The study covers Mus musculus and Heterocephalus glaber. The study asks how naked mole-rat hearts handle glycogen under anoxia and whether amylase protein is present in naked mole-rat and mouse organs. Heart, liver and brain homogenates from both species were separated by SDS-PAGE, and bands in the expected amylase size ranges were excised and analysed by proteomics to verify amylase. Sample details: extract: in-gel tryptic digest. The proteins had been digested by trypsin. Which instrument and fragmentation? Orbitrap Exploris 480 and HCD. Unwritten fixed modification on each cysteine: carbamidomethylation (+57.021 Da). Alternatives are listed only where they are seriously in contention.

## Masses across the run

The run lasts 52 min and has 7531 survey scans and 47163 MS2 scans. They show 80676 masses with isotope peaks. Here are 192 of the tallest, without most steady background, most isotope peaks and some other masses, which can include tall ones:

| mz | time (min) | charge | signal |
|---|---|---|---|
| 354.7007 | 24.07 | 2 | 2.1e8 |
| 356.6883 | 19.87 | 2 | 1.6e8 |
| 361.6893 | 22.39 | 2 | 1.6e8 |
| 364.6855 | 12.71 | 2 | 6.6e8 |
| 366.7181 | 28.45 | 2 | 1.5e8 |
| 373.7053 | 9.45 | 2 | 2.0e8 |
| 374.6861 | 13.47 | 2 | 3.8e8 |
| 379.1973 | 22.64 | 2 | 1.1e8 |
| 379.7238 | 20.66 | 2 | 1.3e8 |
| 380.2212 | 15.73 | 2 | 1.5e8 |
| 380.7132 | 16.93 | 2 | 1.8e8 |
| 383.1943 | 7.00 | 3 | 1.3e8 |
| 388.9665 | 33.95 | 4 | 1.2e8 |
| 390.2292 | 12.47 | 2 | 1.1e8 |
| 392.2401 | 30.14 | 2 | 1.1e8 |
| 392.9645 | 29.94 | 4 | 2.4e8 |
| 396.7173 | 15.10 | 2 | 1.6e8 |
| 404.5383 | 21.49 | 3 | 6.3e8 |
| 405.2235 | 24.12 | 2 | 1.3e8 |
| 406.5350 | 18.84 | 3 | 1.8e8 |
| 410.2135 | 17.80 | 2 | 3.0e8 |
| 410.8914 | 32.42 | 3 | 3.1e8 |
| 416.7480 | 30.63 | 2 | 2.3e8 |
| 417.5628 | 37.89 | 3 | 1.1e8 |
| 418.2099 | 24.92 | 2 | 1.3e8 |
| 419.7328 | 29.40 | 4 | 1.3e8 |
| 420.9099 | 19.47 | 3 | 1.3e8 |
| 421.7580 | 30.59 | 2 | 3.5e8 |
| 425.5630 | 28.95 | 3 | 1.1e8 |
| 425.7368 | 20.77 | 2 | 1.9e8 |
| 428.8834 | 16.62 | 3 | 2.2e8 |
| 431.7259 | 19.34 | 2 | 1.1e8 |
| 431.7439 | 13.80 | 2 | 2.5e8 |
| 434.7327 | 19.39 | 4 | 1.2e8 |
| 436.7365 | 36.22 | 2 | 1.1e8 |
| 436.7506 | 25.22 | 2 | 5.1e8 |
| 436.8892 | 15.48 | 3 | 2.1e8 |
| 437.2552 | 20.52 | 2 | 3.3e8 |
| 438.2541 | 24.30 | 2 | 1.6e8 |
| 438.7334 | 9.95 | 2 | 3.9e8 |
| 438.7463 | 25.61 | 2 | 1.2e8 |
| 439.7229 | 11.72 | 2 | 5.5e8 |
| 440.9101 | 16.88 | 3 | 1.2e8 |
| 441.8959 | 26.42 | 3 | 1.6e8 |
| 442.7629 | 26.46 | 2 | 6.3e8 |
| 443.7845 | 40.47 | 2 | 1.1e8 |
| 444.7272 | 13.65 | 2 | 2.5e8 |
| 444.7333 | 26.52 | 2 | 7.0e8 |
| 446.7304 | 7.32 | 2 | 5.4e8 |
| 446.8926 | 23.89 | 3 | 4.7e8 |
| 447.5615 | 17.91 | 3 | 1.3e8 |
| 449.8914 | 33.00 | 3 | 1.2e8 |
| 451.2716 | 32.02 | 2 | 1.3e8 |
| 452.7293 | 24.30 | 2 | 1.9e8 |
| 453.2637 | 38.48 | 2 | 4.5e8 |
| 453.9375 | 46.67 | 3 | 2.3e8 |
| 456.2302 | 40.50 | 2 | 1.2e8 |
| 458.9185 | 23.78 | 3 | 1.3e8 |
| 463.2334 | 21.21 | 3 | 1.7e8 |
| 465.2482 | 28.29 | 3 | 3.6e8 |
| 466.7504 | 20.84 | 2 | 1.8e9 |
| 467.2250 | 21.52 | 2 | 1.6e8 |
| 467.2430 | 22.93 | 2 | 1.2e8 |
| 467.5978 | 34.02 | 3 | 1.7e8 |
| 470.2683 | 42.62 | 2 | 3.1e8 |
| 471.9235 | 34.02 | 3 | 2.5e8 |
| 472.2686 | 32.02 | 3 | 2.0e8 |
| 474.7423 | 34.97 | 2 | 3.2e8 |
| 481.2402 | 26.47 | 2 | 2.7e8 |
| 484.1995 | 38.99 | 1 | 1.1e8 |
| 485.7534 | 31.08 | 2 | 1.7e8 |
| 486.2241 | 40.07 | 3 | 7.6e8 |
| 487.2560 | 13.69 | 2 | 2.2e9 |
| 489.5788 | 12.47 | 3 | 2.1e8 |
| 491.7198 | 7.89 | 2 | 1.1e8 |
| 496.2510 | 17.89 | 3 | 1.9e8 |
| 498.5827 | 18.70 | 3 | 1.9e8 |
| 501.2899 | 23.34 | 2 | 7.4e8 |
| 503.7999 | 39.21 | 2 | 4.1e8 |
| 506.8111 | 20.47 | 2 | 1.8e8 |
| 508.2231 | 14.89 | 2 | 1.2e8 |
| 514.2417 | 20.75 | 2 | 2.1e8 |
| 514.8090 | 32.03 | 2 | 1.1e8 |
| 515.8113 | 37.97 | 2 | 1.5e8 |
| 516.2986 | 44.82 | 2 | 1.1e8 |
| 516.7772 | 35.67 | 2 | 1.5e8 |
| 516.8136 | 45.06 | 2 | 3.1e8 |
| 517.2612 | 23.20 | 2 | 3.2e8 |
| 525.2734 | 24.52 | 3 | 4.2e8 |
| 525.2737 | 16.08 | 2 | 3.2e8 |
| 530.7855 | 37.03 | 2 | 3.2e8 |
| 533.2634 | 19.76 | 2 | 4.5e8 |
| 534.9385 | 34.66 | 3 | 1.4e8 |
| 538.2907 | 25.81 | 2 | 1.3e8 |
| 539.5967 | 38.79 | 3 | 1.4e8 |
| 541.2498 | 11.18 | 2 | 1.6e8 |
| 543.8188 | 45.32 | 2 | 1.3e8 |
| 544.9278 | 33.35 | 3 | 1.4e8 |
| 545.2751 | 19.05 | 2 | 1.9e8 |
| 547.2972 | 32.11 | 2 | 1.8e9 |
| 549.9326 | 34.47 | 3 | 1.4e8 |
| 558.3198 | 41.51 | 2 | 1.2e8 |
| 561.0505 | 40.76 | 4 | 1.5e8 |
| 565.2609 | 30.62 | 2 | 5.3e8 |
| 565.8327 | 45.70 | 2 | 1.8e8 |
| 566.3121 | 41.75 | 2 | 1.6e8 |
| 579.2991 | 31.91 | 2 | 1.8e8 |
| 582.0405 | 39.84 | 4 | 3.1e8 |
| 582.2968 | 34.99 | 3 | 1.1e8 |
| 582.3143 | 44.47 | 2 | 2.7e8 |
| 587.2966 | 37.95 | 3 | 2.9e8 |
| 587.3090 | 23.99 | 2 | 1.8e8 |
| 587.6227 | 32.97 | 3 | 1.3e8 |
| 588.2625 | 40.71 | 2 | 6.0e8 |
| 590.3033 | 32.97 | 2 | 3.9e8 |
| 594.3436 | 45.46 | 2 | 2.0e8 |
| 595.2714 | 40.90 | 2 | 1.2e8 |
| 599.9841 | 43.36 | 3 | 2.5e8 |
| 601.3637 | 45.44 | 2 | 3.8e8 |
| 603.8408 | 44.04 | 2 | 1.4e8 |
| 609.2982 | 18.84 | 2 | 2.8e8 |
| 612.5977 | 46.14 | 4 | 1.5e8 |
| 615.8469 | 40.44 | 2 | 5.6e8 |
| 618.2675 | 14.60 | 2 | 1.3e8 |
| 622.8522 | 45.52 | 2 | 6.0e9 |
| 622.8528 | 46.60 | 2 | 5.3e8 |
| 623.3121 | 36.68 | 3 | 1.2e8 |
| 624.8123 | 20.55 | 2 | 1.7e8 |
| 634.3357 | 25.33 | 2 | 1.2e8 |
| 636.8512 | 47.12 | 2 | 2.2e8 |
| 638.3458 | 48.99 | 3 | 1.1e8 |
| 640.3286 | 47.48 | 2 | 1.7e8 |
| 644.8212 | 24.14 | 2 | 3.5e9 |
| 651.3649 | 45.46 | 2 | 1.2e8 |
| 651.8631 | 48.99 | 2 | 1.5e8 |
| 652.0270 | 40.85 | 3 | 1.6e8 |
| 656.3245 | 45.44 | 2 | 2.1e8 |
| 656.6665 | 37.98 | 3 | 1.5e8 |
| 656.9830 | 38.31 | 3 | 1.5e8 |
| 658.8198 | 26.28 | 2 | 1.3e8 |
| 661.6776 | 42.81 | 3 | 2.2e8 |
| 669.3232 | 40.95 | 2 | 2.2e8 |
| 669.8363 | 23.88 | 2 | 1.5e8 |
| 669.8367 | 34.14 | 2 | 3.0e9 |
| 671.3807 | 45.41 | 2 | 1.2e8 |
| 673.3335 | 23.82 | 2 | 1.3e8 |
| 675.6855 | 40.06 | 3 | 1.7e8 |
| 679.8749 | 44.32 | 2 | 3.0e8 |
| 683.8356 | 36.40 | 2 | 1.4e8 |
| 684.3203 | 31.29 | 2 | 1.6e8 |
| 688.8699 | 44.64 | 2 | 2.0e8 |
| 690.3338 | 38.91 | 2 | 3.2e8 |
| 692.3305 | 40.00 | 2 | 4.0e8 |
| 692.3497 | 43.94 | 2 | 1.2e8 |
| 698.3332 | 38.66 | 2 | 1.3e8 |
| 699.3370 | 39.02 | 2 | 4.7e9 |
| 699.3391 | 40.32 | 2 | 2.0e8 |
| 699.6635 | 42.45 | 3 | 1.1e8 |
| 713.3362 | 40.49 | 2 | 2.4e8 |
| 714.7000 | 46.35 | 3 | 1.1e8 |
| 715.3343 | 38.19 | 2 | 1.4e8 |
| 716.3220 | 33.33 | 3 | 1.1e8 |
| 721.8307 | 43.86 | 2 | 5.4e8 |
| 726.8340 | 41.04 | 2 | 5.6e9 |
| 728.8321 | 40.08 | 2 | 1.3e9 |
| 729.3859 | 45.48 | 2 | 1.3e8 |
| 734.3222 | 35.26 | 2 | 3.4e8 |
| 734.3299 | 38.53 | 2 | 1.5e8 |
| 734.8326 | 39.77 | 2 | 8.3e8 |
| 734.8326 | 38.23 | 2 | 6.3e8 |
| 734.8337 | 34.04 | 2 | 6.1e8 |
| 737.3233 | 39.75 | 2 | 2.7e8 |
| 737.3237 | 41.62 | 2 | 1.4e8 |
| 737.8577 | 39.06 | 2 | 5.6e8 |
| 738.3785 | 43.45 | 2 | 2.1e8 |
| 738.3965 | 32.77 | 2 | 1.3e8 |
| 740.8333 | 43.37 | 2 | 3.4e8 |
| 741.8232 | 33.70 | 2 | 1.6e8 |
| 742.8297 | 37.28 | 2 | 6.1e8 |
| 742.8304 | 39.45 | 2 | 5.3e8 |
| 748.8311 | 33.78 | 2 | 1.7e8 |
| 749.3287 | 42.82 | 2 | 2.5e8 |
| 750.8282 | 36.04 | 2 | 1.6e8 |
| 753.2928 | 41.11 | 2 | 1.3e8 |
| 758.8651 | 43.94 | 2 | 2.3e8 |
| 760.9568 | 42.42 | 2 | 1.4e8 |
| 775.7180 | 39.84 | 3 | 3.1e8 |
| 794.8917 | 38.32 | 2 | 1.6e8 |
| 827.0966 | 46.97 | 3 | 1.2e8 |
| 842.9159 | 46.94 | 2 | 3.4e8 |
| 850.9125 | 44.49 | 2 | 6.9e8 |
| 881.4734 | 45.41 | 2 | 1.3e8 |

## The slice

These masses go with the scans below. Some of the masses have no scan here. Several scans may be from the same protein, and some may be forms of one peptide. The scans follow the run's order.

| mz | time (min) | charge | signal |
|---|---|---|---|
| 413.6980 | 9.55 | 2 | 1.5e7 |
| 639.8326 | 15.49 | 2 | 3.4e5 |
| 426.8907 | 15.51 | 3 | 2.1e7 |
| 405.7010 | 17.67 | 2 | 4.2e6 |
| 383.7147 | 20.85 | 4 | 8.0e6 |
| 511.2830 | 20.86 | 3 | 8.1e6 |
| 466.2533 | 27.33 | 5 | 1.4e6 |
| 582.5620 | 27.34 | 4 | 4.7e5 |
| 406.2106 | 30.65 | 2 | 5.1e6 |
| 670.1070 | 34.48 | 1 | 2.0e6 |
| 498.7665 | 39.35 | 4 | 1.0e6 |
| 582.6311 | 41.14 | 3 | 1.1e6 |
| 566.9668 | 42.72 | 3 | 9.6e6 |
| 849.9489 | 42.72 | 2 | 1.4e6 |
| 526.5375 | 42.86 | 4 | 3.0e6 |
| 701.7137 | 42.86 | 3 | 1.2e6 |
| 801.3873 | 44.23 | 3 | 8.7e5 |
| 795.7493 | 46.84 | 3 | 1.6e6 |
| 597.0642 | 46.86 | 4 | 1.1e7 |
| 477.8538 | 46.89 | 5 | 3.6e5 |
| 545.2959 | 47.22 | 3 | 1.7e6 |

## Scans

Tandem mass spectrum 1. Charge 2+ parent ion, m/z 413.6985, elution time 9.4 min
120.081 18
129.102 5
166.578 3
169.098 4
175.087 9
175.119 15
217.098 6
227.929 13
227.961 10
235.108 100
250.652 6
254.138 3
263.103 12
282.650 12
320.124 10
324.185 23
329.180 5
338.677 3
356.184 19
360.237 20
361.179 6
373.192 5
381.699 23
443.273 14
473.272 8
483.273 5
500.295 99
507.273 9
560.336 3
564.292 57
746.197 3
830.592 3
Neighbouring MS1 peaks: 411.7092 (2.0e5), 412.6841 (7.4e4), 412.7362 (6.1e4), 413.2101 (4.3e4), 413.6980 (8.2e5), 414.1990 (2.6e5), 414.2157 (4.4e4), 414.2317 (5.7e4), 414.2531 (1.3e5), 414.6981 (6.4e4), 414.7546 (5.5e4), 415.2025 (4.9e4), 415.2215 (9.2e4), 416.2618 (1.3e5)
Match: DFGM[Oxidation]GKR, 99%
Protein: Cytochrome P450 (LOC101716410, A0AAX6QIG1, Heterocephalus glaber) (or a close relative)
Fragment ions:
  120.081 F immonium
  175.119 y1
  235.108 a2
  250.652 y5-CH4SO++
  254.138 y4++
  263.103 b2
  282.650 y5++
  320.124 b3
  324.185 y6-CH4SO++
  356.184 y6++
  360.237 y3
  381.699 parent-CH4SO++
  443.273 y4-CH4SO
  500.295 y5-CH4SO
  507.273 y4
  564.292 y5

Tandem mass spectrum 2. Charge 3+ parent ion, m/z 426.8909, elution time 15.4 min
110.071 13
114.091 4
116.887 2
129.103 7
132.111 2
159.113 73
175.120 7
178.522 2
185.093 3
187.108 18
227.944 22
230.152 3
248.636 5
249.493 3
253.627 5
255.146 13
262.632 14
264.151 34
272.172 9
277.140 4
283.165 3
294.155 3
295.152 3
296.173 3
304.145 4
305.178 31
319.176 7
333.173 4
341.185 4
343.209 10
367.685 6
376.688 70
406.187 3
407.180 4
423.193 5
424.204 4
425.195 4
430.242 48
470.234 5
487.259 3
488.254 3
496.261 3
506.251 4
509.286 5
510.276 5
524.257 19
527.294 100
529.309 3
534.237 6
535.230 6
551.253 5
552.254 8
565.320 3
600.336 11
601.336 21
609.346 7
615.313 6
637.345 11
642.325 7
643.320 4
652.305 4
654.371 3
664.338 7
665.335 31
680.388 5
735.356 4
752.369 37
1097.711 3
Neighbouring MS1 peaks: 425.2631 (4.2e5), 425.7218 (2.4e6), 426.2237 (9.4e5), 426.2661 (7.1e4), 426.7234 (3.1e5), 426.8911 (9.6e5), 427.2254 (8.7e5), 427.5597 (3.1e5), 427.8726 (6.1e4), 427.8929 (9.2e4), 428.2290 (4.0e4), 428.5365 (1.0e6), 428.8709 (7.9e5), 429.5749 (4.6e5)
Match: HRETLDPSAPR, 99%
Protein: Cytochrome P450 (LOC101716410, A0AAX6QIG1, Heterocephalus glaber)
Fragment ions:
  110.071 H immonium
  175.120 y1
  185.093 int(PS)
  253.627 b4-H2O++
  255.146 y2-NH3
  262.632 b4++
  264.151 y5++
  272.172 y2
  277.140 b2-NH3
  319.176 b5++
  343.209 y3
  367.685 b6-H2O++
  376.688 b6++
  406.187 b3-NH3
  430.242 y4
  496.261 a4
  506.251 b4-H2O
  509.286 y5-H2O
  524.257 b4
  527.294 y5
  609.346 a5
  637.345 b5
  642.325 y6
  752.369 b6

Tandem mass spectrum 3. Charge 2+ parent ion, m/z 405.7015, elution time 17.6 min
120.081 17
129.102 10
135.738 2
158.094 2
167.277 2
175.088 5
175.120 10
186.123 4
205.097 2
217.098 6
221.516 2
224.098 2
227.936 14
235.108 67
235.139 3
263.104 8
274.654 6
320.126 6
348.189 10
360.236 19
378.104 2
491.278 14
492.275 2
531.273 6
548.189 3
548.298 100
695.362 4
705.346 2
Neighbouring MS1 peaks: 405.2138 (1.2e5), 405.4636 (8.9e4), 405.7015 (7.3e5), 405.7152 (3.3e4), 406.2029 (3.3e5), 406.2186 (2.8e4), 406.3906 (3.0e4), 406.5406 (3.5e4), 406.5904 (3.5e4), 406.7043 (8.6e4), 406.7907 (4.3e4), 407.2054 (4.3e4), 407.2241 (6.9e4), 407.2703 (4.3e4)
Relative to scan 1, this peptide measures about 15.99 Da lighter. Shared peaks include scan 1's b2, b3, y1 and y3. Moved by the same mass, divided by the ion's charge: scan 1's y4 to 491.278, y5 to 548.298, y5++ to 274.654, y6++ to 348.189.
Match: DFGMGKR, 99%
Protein: Cytochrome P450 (LOC101716410, A0AAX6QIG1, Heterocephalus glaber) (or a close relative)
Fragment ions:
  120.081 F immonium
  158.094 y1-NH3
  175.120 y1
  186.123 int(GK)
  205.097 int(FG)
  235.108 a2
  263.104 b2
  274.654 y5++
  320.126 b3
  348.189 y6++
  360.236 y3
  491.278 y4
  531.273 y5-NH3
  548.298 y5
  695.362 y6

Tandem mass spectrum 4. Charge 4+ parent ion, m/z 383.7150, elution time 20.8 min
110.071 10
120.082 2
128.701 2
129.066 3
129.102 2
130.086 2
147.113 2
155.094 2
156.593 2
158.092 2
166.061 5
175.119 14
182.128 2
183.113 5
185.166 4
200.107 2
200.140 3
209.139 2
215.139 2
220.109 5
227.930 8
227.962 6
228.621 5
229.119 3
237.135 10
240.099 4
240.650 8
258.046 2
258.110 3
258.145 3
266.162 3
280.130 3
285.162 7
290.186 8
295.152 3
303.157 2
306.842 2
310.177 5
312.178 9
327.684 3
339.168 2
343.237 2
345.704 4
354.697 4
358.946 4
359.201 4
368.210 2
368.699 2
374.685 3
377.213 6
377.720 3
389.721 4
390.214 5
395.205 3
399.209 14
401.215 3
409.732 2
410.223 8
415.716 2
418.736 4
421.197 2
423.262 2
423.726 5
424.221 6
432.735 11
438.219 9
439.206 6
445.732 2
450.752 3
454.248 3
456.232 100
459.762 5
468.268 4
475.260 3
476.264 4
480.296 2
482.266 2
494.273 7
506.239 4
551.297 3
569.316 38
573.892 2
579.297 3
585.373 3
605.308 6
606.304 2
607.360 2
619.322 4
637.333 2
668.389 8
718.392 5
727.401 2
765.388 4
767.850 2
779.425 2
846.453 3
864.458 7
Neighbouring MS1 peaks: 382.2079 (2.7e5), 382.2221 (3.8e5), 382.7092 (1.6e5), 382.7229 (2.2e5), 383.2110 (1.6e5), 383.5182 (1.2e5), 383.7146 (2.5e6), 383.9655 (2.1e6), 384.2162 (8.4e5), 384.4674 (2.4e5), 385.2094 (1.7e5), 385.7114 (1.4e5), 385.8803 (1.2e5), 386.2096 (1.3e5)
Match: VHKEIEQVIGSHR, 99%
Protein: Cytochrome P450 (LOC101716410, A0AAX6QIG1, Heterocephalus glaber)
Fragment ions:
  110.071 H immonium
  156.593 y2++
  158.092 y1-NH3
  175.119 y1
  200.107 y3++
  209.139 a2
  220.109 y4-NH3++
  228.621 y4++
  237.135 b2
  240.099 int(EQ-H2O)
  258.110 int(EQ)
  258.145 int(KE)
  266.162 int(HK)
  285.162 y5++
  295.152 y2-NH3
  312.178 y2
  358.946 y12++++
  368.699 b6++
  389.721 y7-H2O++
  390.214 y7-NH3++
  395.205 int(HKE)
  399.209 y3
  423.726 b7-H2O++
  424.221 b7-NH3++
  432.735 b7++
  438.219 y4-H2O
  439.206 y4-NH3
  454.248 y8-H2O++
  456.232 y4
  476.264 b4-H2O
  482.266 b8++
  494.273 b4
  551.297 y5-H2O
  569.316 y5
  607.360 b5
  668.389 y6
  718.392 b6-H2O
  779.425 y7-NH3
  846.453 b7-H2O
  864.458 b7

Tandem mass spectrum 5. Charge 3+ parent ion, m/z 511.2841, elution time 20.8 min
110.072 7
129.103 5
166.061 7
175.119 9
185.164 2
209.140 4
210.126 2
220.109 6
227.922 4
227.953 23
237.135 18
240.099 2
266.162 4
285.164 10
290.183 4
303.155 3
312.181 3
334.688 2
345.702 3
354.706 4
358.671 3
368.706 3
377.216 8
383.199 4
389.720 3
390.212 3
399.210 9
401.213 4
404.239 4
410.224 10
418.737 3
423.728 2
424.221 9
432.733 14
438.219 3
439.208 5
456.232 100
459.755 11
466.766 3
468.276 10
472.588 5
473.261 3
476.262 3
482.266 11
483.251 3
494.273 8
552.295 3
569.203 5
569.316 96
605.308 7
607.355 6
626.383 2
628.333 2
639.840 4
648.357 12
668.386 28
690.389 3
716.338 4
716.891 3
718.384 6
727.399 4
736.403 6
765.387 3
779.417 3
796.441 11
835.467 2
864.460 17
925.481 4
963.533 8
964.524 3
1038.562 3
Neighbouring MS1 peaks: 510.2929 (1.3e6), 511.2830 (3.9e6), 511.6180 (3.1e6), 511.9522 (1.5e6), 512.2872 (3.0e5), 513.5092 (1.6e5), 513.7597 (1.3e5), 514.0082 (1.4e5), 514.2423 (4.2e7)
The same neutral mass as scan 4, in a different charge state and at about the same time. Shared peaks include scan 4's b8++, y1, y2, y3, y4, y5, y5++ and y6.
Match: VHKEIEQVIGSHR, 99%
Protein: Cytochrome P450 (LOC101716410, A0AAX6QIG1, Heterocephalus glaber)
Fragment ions:
  110.072 H immonium
  175.119 y1
  209.140 a2
  220.109 y4-NH3++
  237.135 b2
  266.162 int(HK)
  285.164 y5++
  312.181 y2
  368.706 b6++
  389.720 y7-H2O++
  390.212 y7-NH3++
  399.210 y3
  423.728 b7-H2O++
  424.221 b7-NH3++
  432.733 b7++
  438.219 y4-H2O
  439.208 y4-NH3
  456.232 y4
  473.261 b8-H2O++
  476.262 b4-H2O
  482.266 b8++
  494.273 b4
  552.295 y5-NH3
  569.316 y5
  607.355 b5
  639.840 y11-NH3++
  648.357 y11++
  668.386 y6
  716.891 y12++
  718.384 b6-H2O
  736.403 b6
  779.417 y7-NH3
  796.441 y7
  864.460 b7
  925.481 y8
  963.533 b8
  1038.562 y9

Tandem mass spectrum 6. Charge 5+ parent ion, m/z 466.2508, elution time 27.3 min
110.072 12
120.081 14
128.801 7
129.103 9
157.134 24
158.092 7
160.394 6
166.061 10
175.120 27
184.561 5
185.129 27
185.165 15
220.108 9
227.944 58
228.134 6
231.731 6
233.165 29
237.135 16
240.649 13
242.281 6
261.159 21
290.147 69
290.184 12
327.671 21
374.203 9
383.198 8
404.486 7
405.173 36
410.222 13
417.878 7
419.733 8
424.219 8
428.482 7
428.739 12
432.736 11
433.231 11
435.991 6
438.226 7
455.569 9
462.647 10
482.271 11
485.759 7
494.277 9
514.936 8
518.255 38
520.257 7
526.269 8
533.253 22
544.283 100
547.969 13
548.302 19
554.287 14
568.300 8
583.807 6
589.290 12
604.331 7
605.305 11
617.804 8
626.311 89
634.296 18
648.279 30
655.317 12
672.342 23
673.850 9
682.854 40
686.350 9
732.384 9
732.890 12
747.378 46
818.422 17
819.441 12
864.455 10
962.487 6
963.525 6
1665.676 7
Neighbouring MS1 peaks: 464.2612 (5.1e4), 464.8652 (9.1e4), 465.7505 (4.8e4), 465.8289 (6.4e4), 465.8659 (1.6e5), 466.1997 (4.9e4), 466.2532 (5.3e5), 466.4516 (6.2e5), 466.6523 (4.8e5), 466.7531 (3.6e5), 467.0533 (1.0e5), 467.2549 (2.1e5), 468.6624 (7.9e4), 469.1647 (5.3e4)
Relative to scan 4, the neutral mass is about 795.39 Da heavier. Recurring here: that scan's b2, b4, b7, b7++, b8++ and y1. Shifted by that mass, divided by the ion's charge: that scan's y2++ to 554.287 (y9++ here), y4++ to 626.311 (y11++ here), y5++ to 682.854 (y12++ here).
Match: VHKEIEQVIGSHRQPALDDR, 99%
Protein: Cytochrome P450 (LOC101716410, A0AAX6QIG1, Heterocephalus glaber)
Fragment ions:
  110.072 H immonium
  158.092 y1-NH3
  175.120 y1
  237.135 b2
  290.147 y2
  405.173 y3
  417.878 y11+++
  424.219 b7-NH3++
  432.736 b7++
  455.569 y12+++
  462.647 parent-H2O^5
  482.271 b8++
  485.759 y8++
  494.277 b4
  518.255 y4
  547.969 b14+++
  548.302 b14+++ 13C
  554.287 y9++
  589.290 y5
  617.804 y11-NH3++
  626.311 y11++
  673.850 y12-H2O++
  682.854 y12++
  686.350 y6
  732.384 y13++
  732.890 y13++ 13C
  864.455 b7
  963.525 b8

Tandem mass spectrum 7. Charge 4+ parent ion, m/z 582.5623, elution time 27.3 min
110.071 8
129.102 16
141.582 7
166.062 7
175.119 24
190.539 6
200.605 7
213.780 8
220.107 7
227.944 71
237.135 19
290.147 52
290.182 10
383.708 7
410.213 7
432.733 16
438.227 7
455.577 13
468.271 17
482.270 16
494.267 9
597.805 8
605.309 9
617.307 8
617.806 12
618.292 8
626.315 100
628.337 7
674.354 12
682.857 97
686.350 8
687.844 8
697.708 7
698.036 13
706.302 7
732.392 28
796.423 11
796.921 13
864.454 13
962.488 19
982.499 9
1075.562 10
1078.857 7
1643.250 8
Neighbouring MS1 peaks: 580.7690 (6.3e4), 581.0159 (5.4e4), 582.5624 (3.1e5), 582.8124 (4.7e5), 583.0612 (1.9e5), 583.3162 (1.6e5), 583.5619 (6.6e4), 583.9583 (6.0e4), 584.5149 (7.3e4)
Same neutral mass as scan 6, at another charge and at about the same time. Recurring here: scan 6's b8++, y1, y2, y6, y11++, y12++, y12+++ and y13++.
Match: VHKEIEQVIGSHRQPALDDR, 99%
Protein: Cytochrome P450 (LOC101716410, A0AAX6QIG1, Heterocephalus glaber)
Fragment ions:
  110.071 H immonium
  175.119 y1
  237.135 b2
  290.147 y2
  432.733 b7++
  455.577 y12+++
  482.270 b8++
  494.267 b4
  597.805 y10++
  617.307 y11-H2O++
  617.806 y11-NH3++
  626.315 y11++
  682.857 y12++
  686.350 y6
  697.708 y18+++
  698.036 y18+++ 13C
  732.392 y13++
  796.423 y14++
  796.921 y14++ 13C
  864.454 b7

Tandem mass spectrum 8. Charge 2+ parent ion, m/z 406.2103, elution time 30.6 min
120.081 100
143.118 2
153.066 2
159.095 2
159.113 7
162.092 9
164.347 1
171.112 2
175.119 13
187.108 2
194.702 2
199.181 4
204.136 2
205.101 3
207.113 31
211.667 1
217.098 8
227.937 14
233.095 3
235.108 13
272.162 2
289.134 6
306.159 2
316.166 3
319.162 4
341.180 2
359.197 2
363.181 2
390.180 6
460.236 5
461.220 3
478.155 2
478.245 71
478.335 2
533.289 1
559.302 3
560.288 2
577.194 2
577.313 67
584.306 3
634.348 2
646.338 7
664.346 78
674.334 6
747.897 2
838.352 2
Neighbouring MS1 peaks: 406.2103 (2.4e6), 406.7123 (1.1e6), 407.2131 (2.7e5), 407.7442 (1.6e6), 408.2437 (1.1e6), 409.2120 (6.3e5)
Match: FSVATMR, 90%
Protein: Cytochrome P450 (LOC101716410, A0AAX6QIG1, Heterocephalus glaber)
Fragment ions:
  120.081 F immonium
  143.118 int(VA-CO)
  159.113 int(SV-CO)
  171.112 int(VA)
  175.119 y1
  187.108 int(SV)
  205.101 int(TM-CO)
  207.113 a2
  217.098 b2-H2O
  233.095 int(TM)
  235.108 b2
  272.162 int(VAT)
  289.134 y2-NH3
  306.159 y2
  316.166 b3-H2O
  390.180 y3-NH3
  460.236 y4-H2O
  461.220 y4-NH3
  478.245 y4
  559.302 y5-H2O
  560.288 y5-NH3
  577.313 y5
  646.338 y6-H2O
  664.346 y6

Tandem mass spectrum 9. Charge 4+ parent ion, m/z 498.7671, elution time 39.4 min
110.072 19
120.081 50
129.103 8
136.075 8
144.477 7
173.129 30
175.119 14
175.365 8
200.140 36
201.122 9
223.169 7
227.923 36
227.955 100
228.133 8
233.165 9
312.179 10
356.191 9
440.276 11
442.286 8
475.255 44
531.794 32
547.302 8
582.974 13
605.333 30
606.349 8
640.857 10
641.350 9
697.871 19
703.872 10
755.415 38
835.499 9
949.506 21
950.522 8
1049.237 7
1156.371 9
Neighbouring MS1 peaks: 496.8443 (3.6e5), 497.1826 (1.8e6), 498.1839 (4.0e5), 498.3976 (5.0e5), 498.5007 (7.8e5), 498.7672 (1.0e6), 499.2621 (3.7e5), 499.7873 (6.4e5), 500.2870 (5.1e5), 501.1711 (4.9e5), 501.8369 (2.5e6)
Match: NLQEINAFIGHSVEKHR, 99%
Protein: Cytochrome P450 (LOC101716410, A0AAX6QIG1, Heterocephalus glaber)
Fragment ions:
  110.072 H immonium
  120.081 F immonium
  175.119 y1
  200.140 a2
  228.133 b2
  312.179 y2
  356.191 b3
  440.276 y3
  475.255 y8++
  531.794 y9++
  605.333 y10++
  640.857 y11++
  697.871 y12++
  755.415 y6
  949.506 y8

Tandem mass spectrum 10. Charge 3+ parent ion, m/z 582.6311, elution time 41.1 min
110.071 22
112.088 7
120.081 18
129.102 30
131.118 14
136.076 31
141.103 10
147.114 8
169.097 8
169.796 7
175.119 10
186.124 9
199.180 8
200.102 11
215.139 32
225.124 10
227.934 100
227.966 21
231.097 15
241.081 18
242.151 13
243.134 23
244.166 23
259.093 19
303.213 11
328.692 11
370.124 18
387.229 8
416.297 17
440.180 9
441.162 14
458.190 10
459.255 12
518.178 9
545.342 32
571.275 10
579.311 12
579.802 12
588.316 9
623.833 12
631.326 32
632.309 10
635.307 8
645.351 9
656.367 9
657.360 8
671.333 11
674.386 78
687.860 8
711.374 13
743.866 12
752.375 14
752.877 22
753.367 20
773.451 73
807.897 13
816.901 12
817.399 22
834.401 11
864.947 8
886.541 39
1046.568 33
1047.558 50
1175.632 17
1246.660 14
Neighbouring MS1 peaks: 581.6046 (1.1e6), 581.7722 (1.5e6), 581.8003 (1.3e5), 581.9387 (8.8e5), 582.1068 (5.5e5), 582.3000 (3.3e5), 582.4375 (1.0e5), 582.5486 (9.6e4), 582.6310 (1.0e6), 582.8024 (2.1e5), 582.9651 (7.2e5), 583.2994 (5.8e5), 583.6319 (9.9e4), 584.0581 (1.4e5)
Match: IQEEAQ[Deamidated]CLVEELRK, 99%
Protein: Cytochrome P450 (LOC101716410, A0AAX6QIG1, Heterocephalus glaber)
Fragment ions:
  112.088 R-NH3 immonium
  129.102 y1-H2O
  147.114 y1
  215.139 int(EL-CO)
  225.124 b2-NH3
  231.097 int(EE-CO)
  241.081 int(EE-H2O)
  242.151 b2
  243.134 int(EL)
  259.093 int(EE)
  303.213 y2
  328.692 y5-H2O++
  387.229 y6++
  416.297 y3
  458.190 int(QEEA)
  545.342 y4
  571.275 b5
  579.311 y9-H2O++
  579.802 y9-NH3++
  588.316 y9++
  623.833 y10++
  656.367 y5-H2O
  657.360 y5-NH3
  674.386 y5
  743.866 y12-H2O++
  752.877 y12++
  773.451 y6
  807.897 y13-H2O++
  816.901 y13++
  817.399 y13++ 13C
  886.541 y7
  1046.568 y8
  1175.632 y9
  1246.660 y10

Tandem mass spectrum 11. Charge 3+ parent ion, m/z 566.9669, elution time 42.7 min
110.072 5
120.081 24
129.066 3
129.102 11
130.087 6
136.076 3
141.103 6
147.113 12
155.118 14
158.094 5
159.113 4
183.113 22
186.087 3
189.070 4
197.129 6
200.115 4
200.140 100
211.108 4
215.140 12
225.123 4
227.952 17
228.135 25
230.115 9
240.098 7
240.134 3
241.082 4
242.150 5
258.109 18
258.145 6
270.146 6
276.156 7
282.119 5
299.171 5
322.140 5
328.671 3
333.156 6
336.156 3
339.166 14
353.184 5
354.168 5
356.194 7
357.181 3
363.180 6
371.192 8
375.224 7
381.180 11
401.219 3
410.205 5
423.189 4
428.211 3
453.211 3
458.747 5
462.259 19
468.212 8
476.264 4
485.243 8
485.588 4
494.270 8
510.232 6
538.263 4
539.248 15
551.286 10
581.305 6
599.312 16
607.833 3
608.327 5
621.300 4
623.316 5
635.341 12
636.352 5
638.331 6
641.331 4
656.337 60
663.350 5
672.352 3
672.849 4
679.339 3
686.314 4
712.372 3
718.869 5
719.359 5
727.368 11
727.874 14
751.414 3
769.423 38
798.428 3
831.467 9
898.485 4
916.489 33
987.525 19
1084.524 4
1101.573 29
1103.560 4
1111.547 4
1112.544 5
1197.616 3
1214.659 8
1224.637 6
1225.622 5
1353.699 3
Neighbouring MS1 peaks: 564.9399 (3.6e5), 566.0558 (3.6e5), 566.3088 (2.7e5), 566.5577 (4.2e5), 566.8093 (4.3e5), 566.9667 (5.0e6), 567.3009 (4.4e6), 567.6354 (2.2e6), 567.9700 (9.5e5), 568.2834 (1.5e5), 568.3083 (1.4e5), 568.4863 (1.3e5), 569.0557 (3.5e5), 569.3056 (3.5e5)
Against scan 9, this peptide measures about 293.16 Da lighter. Recurring here: scan 9's b2 and b3. Moved by the same mass, divided by the ion's charge: scan 9's y3 to 147.113 (y1 here), y6 to 462.259 (y4 here), y8 to 656.337 (y6 here), y8++ to 328.671 (y6++ here), y10++ to 458.747 (y8++ here).
Match: NLQEINAFIGHSVEK, 99%
Protein: Cytochrome P450 (LOC101716410, A0AAX6QIG1, Heterocephalus glaber)
Fragment ions:
  110.072 H immonium
  120.081 F immonium
  129.102 y1-H2O
  130.087 y1-NH3
  147.113 y1
  158.094 int(NA-CO)
  186.087 int(NA)
  200.140 a2
  211.108 b2-NH3
  228.135 b2
  230.115 int(QE-CO)
  240.098 int(QE-H2O)
  242.150 int(LQ)
  258.109 int(QE)
  258.145 y2-H2O
  276.156 y2
  282.119 int(GHS)
  299.171 int(INA)
  328.671 y6++
  333.156 int(NAF)
  339.166 b3-NH3
  353.184 int(LQE-H2O)
  356.194 b3
  371.192 int(LQE)
  375.224 y3
  453.211 int(HSVE)
  458.747 y8++
  462.259 y4
  468.212 b4-NH3
  485.243 b4
  494.270 y9++
  551.286 y10++
  581.305 y5-H2O
  599.312 y5
  607.833 y11++
  638.331 y6-H2O
  656.337 y6
  663.350 y12-H2O++
  672.352 y12++
  672.849 y12++ 13C
  712.372 b6
  727.368 y13-H2O++
  727.874 y13-NH3++
  751.414 y7-H2O
  769.423 y7
  898.485 y8-H2O
  916.489 y8
  987.525 y9
  1101.573 y10
  1197.616 y11-NH3
  1214.659 y11

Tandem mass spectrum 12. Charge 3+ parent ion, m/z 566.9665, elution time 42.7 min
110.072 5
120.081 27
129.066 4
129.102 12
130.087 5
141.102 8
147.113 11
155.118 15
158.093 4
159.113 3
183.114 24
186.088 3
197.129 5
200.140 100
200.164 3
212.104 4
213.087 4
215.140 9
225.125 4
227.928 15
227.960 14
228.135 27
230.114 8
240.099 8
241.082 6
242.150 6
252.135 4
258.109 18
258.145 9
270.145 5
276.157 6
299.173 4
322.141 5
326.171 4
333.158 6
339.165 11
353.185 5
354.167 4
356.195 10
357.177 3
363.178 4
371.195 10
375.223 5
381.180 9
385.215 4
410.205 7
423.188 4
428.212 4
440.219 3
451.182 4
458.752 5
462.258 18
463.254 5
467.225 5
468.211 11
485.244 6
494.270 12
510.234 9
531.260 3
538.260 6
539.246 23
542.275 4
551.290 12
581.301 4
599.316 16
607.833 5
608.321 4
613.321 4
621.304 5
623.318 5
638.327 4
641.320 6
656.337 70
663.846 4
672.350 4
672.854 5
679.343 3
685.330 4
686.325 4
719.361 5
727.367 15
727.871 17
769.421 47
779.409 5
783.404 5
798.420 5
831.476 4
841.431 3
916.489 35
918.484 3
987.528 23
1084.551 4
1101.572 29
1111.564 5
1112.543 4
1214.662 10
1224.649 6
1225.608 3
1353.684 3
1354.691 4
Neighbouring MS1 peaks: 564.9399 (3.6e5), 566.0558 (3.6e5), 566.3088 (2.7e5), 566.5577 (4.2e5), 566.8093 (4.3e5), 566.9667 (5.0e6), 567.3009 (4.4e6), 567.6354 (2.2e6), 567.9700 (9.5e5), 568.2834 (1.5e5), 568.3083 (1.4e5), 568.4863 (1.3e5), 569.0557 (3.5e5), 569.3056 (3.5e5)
The same precursor as scan 11 and at about the same time. Shared peaks include scan 11's y8++, y9, y9++, y10, y10++, y11, y11++ and y12++.
Match: NLQEINAFIGHSVEK, 99%
Protein: Cytochrome P450 (LOC101716410, A0AAX6QIG1, Heterocephalus glaber)
Fragment ions:
  110.072 H immonium
  120.081 F immonium
  129.102 y1-H2O
  130.087 y1-NH3
  147.113 y1
  158.093 int(NA-CO)
  186.088 int(NA)
  200.140 a2
  228.135 b2
  230.114 int(QE-CO)
  240.099 int(QE-H2O)
  242.150 int(LQ)
  258.109 int(QE)
  258.145 y2-H2O
  276.157 y2
  299.173 int(INA)
  333.158 int(NAF)
  339.165 b3-NH3
  353.185 int(LQE-H2O)
  356.195 b3
  357.177 int(EIN)
  371.195 int(LQE)
  375.223 y3
  385.215 y7++
  428.212 int(EINA)
  458.752 y8++
  462.258 y4
  467.225 b4-H2O
  468.211 b4-NH3
  485.244 b4
  494.270 y9++
  551.290 y10++
  581.301 b5-NH3
  599.316 y5
  607.833 y11++
  638.327 y6-H2O
  656.337 y6
  663.846 y12-NH3++
  672.350 y12++
  672.854 y12++ 13C
  727.871 y13-NH3++
  769.421 y7
  783.404 b7
  916.489 y8
  987.528 y9
  1084.551 y10-NH3
  1101.572 y10
  1214.662 y11

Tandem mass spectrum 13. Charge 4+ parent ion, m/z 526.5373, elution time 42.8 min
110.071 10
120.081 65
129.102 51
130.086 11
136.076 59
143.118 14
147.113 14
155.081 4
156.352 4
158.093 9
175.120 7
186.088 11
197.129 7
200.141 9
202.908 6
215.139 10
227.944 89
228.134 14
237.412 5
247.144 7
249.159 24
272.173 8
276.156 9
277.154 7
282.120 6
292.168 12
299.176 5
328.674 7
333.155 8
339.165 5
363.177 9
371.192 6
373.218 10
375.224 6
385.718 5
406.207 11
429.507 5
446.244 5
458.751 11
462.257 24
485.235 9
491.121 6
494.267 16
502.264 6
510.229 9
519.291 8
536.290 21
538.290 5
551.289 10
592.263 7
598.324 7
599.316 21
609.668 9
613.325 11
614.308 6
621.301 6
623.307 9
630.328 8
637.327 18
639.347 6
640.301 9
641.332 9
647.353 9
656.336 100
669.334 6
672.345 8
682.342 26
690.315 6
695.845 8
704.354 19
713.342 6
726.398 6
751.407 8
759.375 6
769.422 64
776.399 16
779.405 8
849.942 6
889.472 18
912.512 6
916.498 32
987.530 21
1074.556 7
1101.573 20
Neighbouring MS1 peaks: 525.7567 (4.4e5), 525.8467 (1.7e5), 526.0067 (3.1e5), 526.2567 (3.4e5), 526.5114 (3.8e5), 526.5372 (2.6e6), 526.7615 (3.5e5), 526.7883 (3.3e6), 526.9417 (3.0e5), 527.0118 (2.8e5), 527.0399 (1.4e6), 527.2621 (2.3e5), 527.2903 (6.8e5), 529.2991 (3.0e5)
Relative to scan 11, this peptide measures about 404.24 Da heavier. The peaks in common include that scan's y7, y8, y8++, y9, y9++, y10, y10++ and y12++. Shifted by that mass: that scan's b4 to 889.472 (b7 here).
Match: IYKNLQEINAFIGHSVEK, 98%
Protein: Cytochrome P450 (LOC101716410, A0AAX6QIG1, Heterocephalus glaber)
Fragment ions:
  110.071 H immonium
  120.081 F immonium
  129.102 y1-H2O
  130.086 y1-NH3
  136.076 Y immonium
  147.113 y1
  158.093 int(NA-CO)
  186.088 int(NA)
  200.141 int(NL-CO)
  228.134 int(NL)
  249.159 a2
  276.156 y2
  277.154 b2
  282.120 int(GHS)
  292.168 int(YK)
  328.674 y6++
  333.155 int(NAF)
  371.192 int(LQE)
  375.224 y3
  406.207 int(YKN)
  446.244 int(INAF)
  458.751 y8++
  462.257 y4
  485.235 int(NLQE)
  494.267 y9++
  502.264 b4-NH3
  519.291 b4
  551.289 y10++
  599.316 y5
  609.668 y16+++
  656.336 y6
  672.345 y12++
  751.407 y7-H2O
  769.422 y7
  849.942 y15++
  889.472 b7
  916.498 y8
  987.530 y9
  1101.573 y10

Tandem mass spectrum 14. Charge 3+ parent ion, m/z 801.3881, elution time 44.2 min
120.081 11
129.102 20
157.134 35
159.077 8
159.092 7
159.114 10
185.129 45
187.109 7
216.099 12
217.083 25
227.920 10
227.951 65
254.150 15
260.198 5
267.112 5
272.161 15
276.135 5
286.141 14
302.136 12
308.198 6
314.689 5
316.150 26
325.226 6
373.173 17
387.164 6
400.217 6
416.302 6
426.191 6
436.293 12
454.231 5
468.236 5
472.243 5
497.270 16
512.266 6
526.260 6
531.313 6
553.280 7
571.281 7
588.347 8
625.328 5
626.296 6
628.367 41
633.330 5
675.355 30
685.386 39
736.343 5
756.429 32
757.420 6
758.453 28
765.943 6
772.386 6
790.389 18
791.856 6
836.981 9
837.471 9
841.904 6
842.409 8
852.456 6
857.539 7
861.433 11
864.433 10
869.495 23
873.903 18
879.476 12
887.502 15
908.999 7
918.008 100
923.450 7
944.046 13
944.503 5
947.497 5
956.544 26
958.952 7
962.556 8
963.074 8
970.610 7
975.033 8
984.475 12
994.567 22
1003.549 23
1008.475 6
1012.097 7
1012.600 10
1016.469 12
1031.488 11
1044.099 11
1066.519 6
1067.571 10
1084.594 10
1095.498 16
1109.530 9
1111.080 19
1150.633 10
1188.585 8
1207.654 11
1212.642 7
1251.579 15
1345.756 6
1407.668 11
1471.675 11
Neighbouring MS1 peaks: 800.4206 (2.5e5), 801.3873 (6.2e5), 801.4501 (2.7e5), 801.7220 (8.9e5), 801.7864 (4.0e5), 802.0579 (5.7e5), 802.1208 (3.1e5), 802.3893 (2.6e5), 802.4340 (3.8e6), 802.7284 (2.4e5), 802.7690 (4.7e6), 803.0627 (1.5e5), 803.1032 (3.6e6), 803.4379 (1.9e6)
Match: IASVDAVFQGYGVSM[Oxidation]AN[Deamidated]GERWK, 99%
Protein: Cytochrome P450 (LOC101716410, A0AAX6QIG1, Heterocephalus glaber)
Fragment ions:
  120.081 F immonium
  129.102 y1-H2O
  157.134 a2
  159.092 W immonium
  185.129 b2
  254.150 b3-H2O
  272.161 b3
  286.141 int(VDA)
  302.136 int(SVD)
  373.173 int(ASVD)
  468.236 b5-H2O
  626.296 y11++
  675.355 y5
  736.343 y13++
  772.386 y6-H2O
  790.389 y6
  791.856 y14-NH3++
  841.904 y15-CH4SO++
  842.409 y15-CH4SO++ 13C
  861.433 y7
  873.903 y15++
  923.450 y16++
  958.952 y17++
  984.475 y18-CH4SO++
  1008.475 y8
  1016.469 y18++
  1095.498 y9
  1109.530 y20++
  1251.579 y11
  1407.668 y13-CH4SO
  1471.675 y13

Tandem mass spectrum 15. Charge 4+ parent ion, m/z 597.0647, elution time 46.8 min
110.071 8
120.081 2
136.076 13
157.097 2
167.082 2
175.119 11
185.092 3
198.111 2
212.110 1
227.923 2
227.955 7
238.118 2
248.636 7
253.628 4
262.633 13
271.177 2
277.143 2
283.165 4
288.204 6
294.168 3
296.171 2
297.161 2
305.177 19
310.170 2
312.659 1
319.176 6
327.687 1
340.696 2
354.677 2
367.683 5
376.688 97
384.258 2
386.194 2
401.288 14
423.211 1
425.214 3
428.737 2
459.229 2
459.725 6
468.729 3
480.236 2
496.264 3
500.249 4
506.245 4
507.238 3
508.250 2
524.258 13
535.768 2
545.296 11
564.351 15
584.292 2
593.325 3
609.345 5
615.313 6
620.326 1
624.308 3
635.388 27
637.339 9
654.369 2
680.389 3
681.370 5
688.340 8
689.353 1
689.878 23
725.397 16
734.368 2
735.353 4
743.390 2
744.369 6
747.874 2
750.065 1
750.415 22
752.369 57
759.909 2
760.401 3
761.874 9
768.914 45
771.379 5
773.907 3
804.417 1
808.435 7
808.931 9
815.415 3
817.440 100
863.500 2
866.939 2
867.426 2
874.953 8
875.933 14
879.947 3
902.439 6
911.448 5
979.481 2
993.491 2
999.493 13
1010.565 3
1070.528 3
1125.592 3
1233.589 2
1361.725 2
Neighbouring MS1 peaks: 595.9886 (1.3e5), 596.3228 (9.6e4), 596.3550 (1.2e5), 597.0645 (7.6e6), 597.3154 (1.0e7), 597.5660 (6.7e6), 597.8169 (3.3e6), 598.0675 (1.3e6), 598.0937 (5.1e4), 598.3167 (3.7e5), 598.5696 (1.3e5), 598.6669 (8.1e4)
Relative to scan 2, the neutral mass is about 1106.58 Da heavier. The peaks in common include that scan's b4, b4++, b5, b5++, b6, b6++ and y1. Moved by the same mass, divided by the ion's charge: that scan's y5++ to 817.440 (y14++ here).
Match: HRETLDPSAPRDFIDAYLLR, 99%
Protein: Cytochrome P450 (LOC101716410, A0AAX6QIG1, Heterocephalus glaber)
Fragment ions:
  110.071 H immonium
  120.081 F immonium
  136.076 Y immonium
  157.097 int(PS-CO)
  167.082 int(PS-H2O)
  175.119 y1
  185.092 int(PS)
  212.110 b3++
  253.628 b4-H2O++
  262.633 b4++
  271.177 y2-NH3
  277.143 b2-NH3
  288.204 y2
  294.168 b2
  310.170 b5-H2O++
  319.176 b5++
  367.683 b6-H2O++
  376.688 b6++
  384.258 y3-NH3
  401.288 y3
  423.211 b3
  425.214 b7++
  459.229 b12+++
  459.725 b8-H2O++
  468.729 b8++
  496.264 a4
  506.245 b4-H2O
  508.250 b13+++
  524.258 b4
  545.296 y14+++
  564.351 y4
  584.292 b15+++
  609.345 a5
  624.308 int(PSAPRD)
  635.388 y5
  637.339 b5
  681.370 y11-NH3++
  688.340 b12++
  689.878 y11++
  725.397 y12++
  744.369 int(PRDFID)
  750.065 y19+++
  750.415 y6
  752.369 b6
  759.909 y13-H2O++
  760.401 y13-NH3++
  761.874 b13++
  768.914 y13++
  808.435 y14-H2O++
  808.931 y14-NH3++
  817.440 y14++
  863.500 y7
  874.953 y15++
  875.933 b15++
  902.439 b16-H2O++
  911.448 b16++
  1010.565 y8
  1125.592 y9
  1361.725 y11-NH3

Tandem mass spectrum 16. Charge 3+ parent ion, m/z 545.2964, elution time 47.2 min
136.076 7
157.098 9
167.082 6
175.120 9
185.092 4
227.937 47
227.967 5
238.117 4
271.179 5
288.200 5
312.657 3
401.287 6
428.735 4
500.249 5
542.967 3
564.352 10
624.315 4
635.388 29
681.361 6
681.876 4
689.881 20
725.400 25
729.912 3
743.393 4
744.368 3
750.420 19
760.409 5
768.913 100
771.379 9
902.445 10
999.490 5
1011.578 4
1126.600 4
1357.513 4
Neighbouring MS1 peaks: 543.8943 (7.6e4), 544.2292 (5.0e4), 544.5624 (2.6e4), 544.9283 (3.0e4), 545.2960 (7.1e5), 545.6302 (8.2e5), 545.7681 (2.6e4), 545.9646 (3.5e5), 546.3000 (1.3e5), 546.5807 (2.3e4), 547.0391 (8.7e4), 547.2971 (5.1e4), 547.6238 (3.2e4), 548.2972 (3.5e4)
Against scan 15, this peptide measures about 751.36 Da lighter. The peaks in common include that scan's y2, y3, y4, y5, y6, y11++, y12++ and y13++. Shifted by that mass, divided by the ion's charge: scan 15's b12++ to 312.657 (b6++ here), b15++ to 500.249 (b9++ here).
Match: PSAPRDFIDAYLLR, 99%
Protein: Cytochrome P450 (LOC101716410, A0AAX6QIG1, Heterocephalus glaber)
Fragment ions:
  136.076 Y immonium
  157.098 a2
  167.082 b2-H2O
  175.120 y1
  185.092 b2
  238.117 b3-H2O
  271.179 y2-NH3
  288.200 y2
  312.657 b6++
  401.287 y3
  500.249 b9++
  564.352 y4
  624.315 b6
  635.388 y5
  681.361 y11-NH3++
  689.881 y11++
  725.400 y12++
  744.368 int(PRDFID)
  750.420 y6
  760.409 y13-NH3++
  768.913 y13++
  771.379 b7
  999.490 b9

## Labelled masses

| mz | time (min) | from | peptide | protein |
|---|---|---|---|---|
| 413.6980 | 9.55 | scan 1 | DFGM[Oxidation]GKR | Cytochrome P450 (A0AAX6QIG1) (or a close relative) |
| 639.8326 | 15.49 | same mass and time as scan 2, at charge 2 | HRETLDPSAPR | Cytochrome P450 (A0AAX6QIG1) |
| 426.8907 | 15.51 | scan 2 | HRETLDPSAPR | Cytochrome P450 (A0AAX6QIG1) |
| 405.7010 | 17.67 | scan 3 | DFGMGKR | Cytochrome P450 (A0AAX6QIG1) (or a close relative) |
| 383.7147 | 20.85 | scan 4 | VHKEIEQVIGSHR | Cytochrome P450 (A0AAX6QIG1) |
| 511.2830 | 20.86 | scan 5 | VHKEIEQVIGSHR | Cytochrome P450 (A0AAX6QIG1) |
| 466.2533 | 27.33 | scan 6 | VHKEIEQVIGSHRQPALDDR | Cytochrome P450 (A0AAX6QIG1) |
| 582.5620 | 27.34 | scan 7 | VHKEIEQVIGSHRQPALDDR | Cytochrome P450 (A0AAX6QIG1) |
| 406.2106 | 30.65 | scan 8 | FSVATMR | Cytochrome P450 (A0AAX6QIG1) |
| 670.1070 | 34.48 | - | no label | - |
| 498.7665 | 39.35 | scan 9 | NLQEINAFIGHSVEKHR | Cytochrome P450 (A0AAX6QIG1) |
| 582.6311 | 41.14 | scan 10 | IQEEAQ[Deamidated]CLVEELRK | Cytochrome P450 (A0AAX6QIG1) |
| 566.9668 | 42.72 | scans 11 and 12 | NLQEINAFIGHSVEK | Cytochrome P450 (A0AAX6QIG1) |
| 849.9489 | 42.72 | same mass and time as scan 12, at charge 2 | NLQEINAFIGHSVEK | Cytochrome P450 (A0AAX6QIG1) |
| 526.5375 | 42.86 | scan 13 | IYKNLQEINAFIGHSVEK | Cytochrome P450 (A0AAX6QIG1) |
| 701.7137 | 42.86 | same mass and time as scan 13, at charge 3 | IYKNLQEINAFIGHSVEK | Cytochrome P450 (A0AAX6QIG1) |
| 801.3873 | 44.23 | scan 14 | IASVDAVFQGYGVSM[Oxidation]AN[Deamidated]GERWK | Cytochrome P450 (A0AAX6QIG1) |
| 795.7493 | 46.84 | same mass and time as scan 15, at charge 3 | HRETLDPSAPRDFIDAYLLR | Cytochrome P450 (A0AAX6QIG1) |
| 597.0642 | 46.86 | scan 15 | HRETLDPSAPRDFIDAYLLR | Cytochrome P450 (A0AAX6QIG1) |
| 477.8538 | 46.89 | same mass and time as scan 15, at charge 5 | HRETLDPSAPRDFIDAYLLR | Cytochrome P450 (A0AAX6QIG1) |
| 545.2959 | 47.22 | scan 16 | PSAPRDFIDAYLLR | Cytochrome P450 (A0AAX6QIG1) |

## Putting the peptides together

- Scans 1, 2, 3, 4, 5, 6, 7, 8, 9, 10, 11, 12, 13, 14, 15 and 16: 12 peptides of Cytochrome P450 (LOC101716410, A0AAX6QIG1, Heterocephalus glaber). These scans cover residues 101-122, 127-140, 146-159, 234-271 and 328-347 of its 455 residues. 1 of the peptides could also come from a close relative.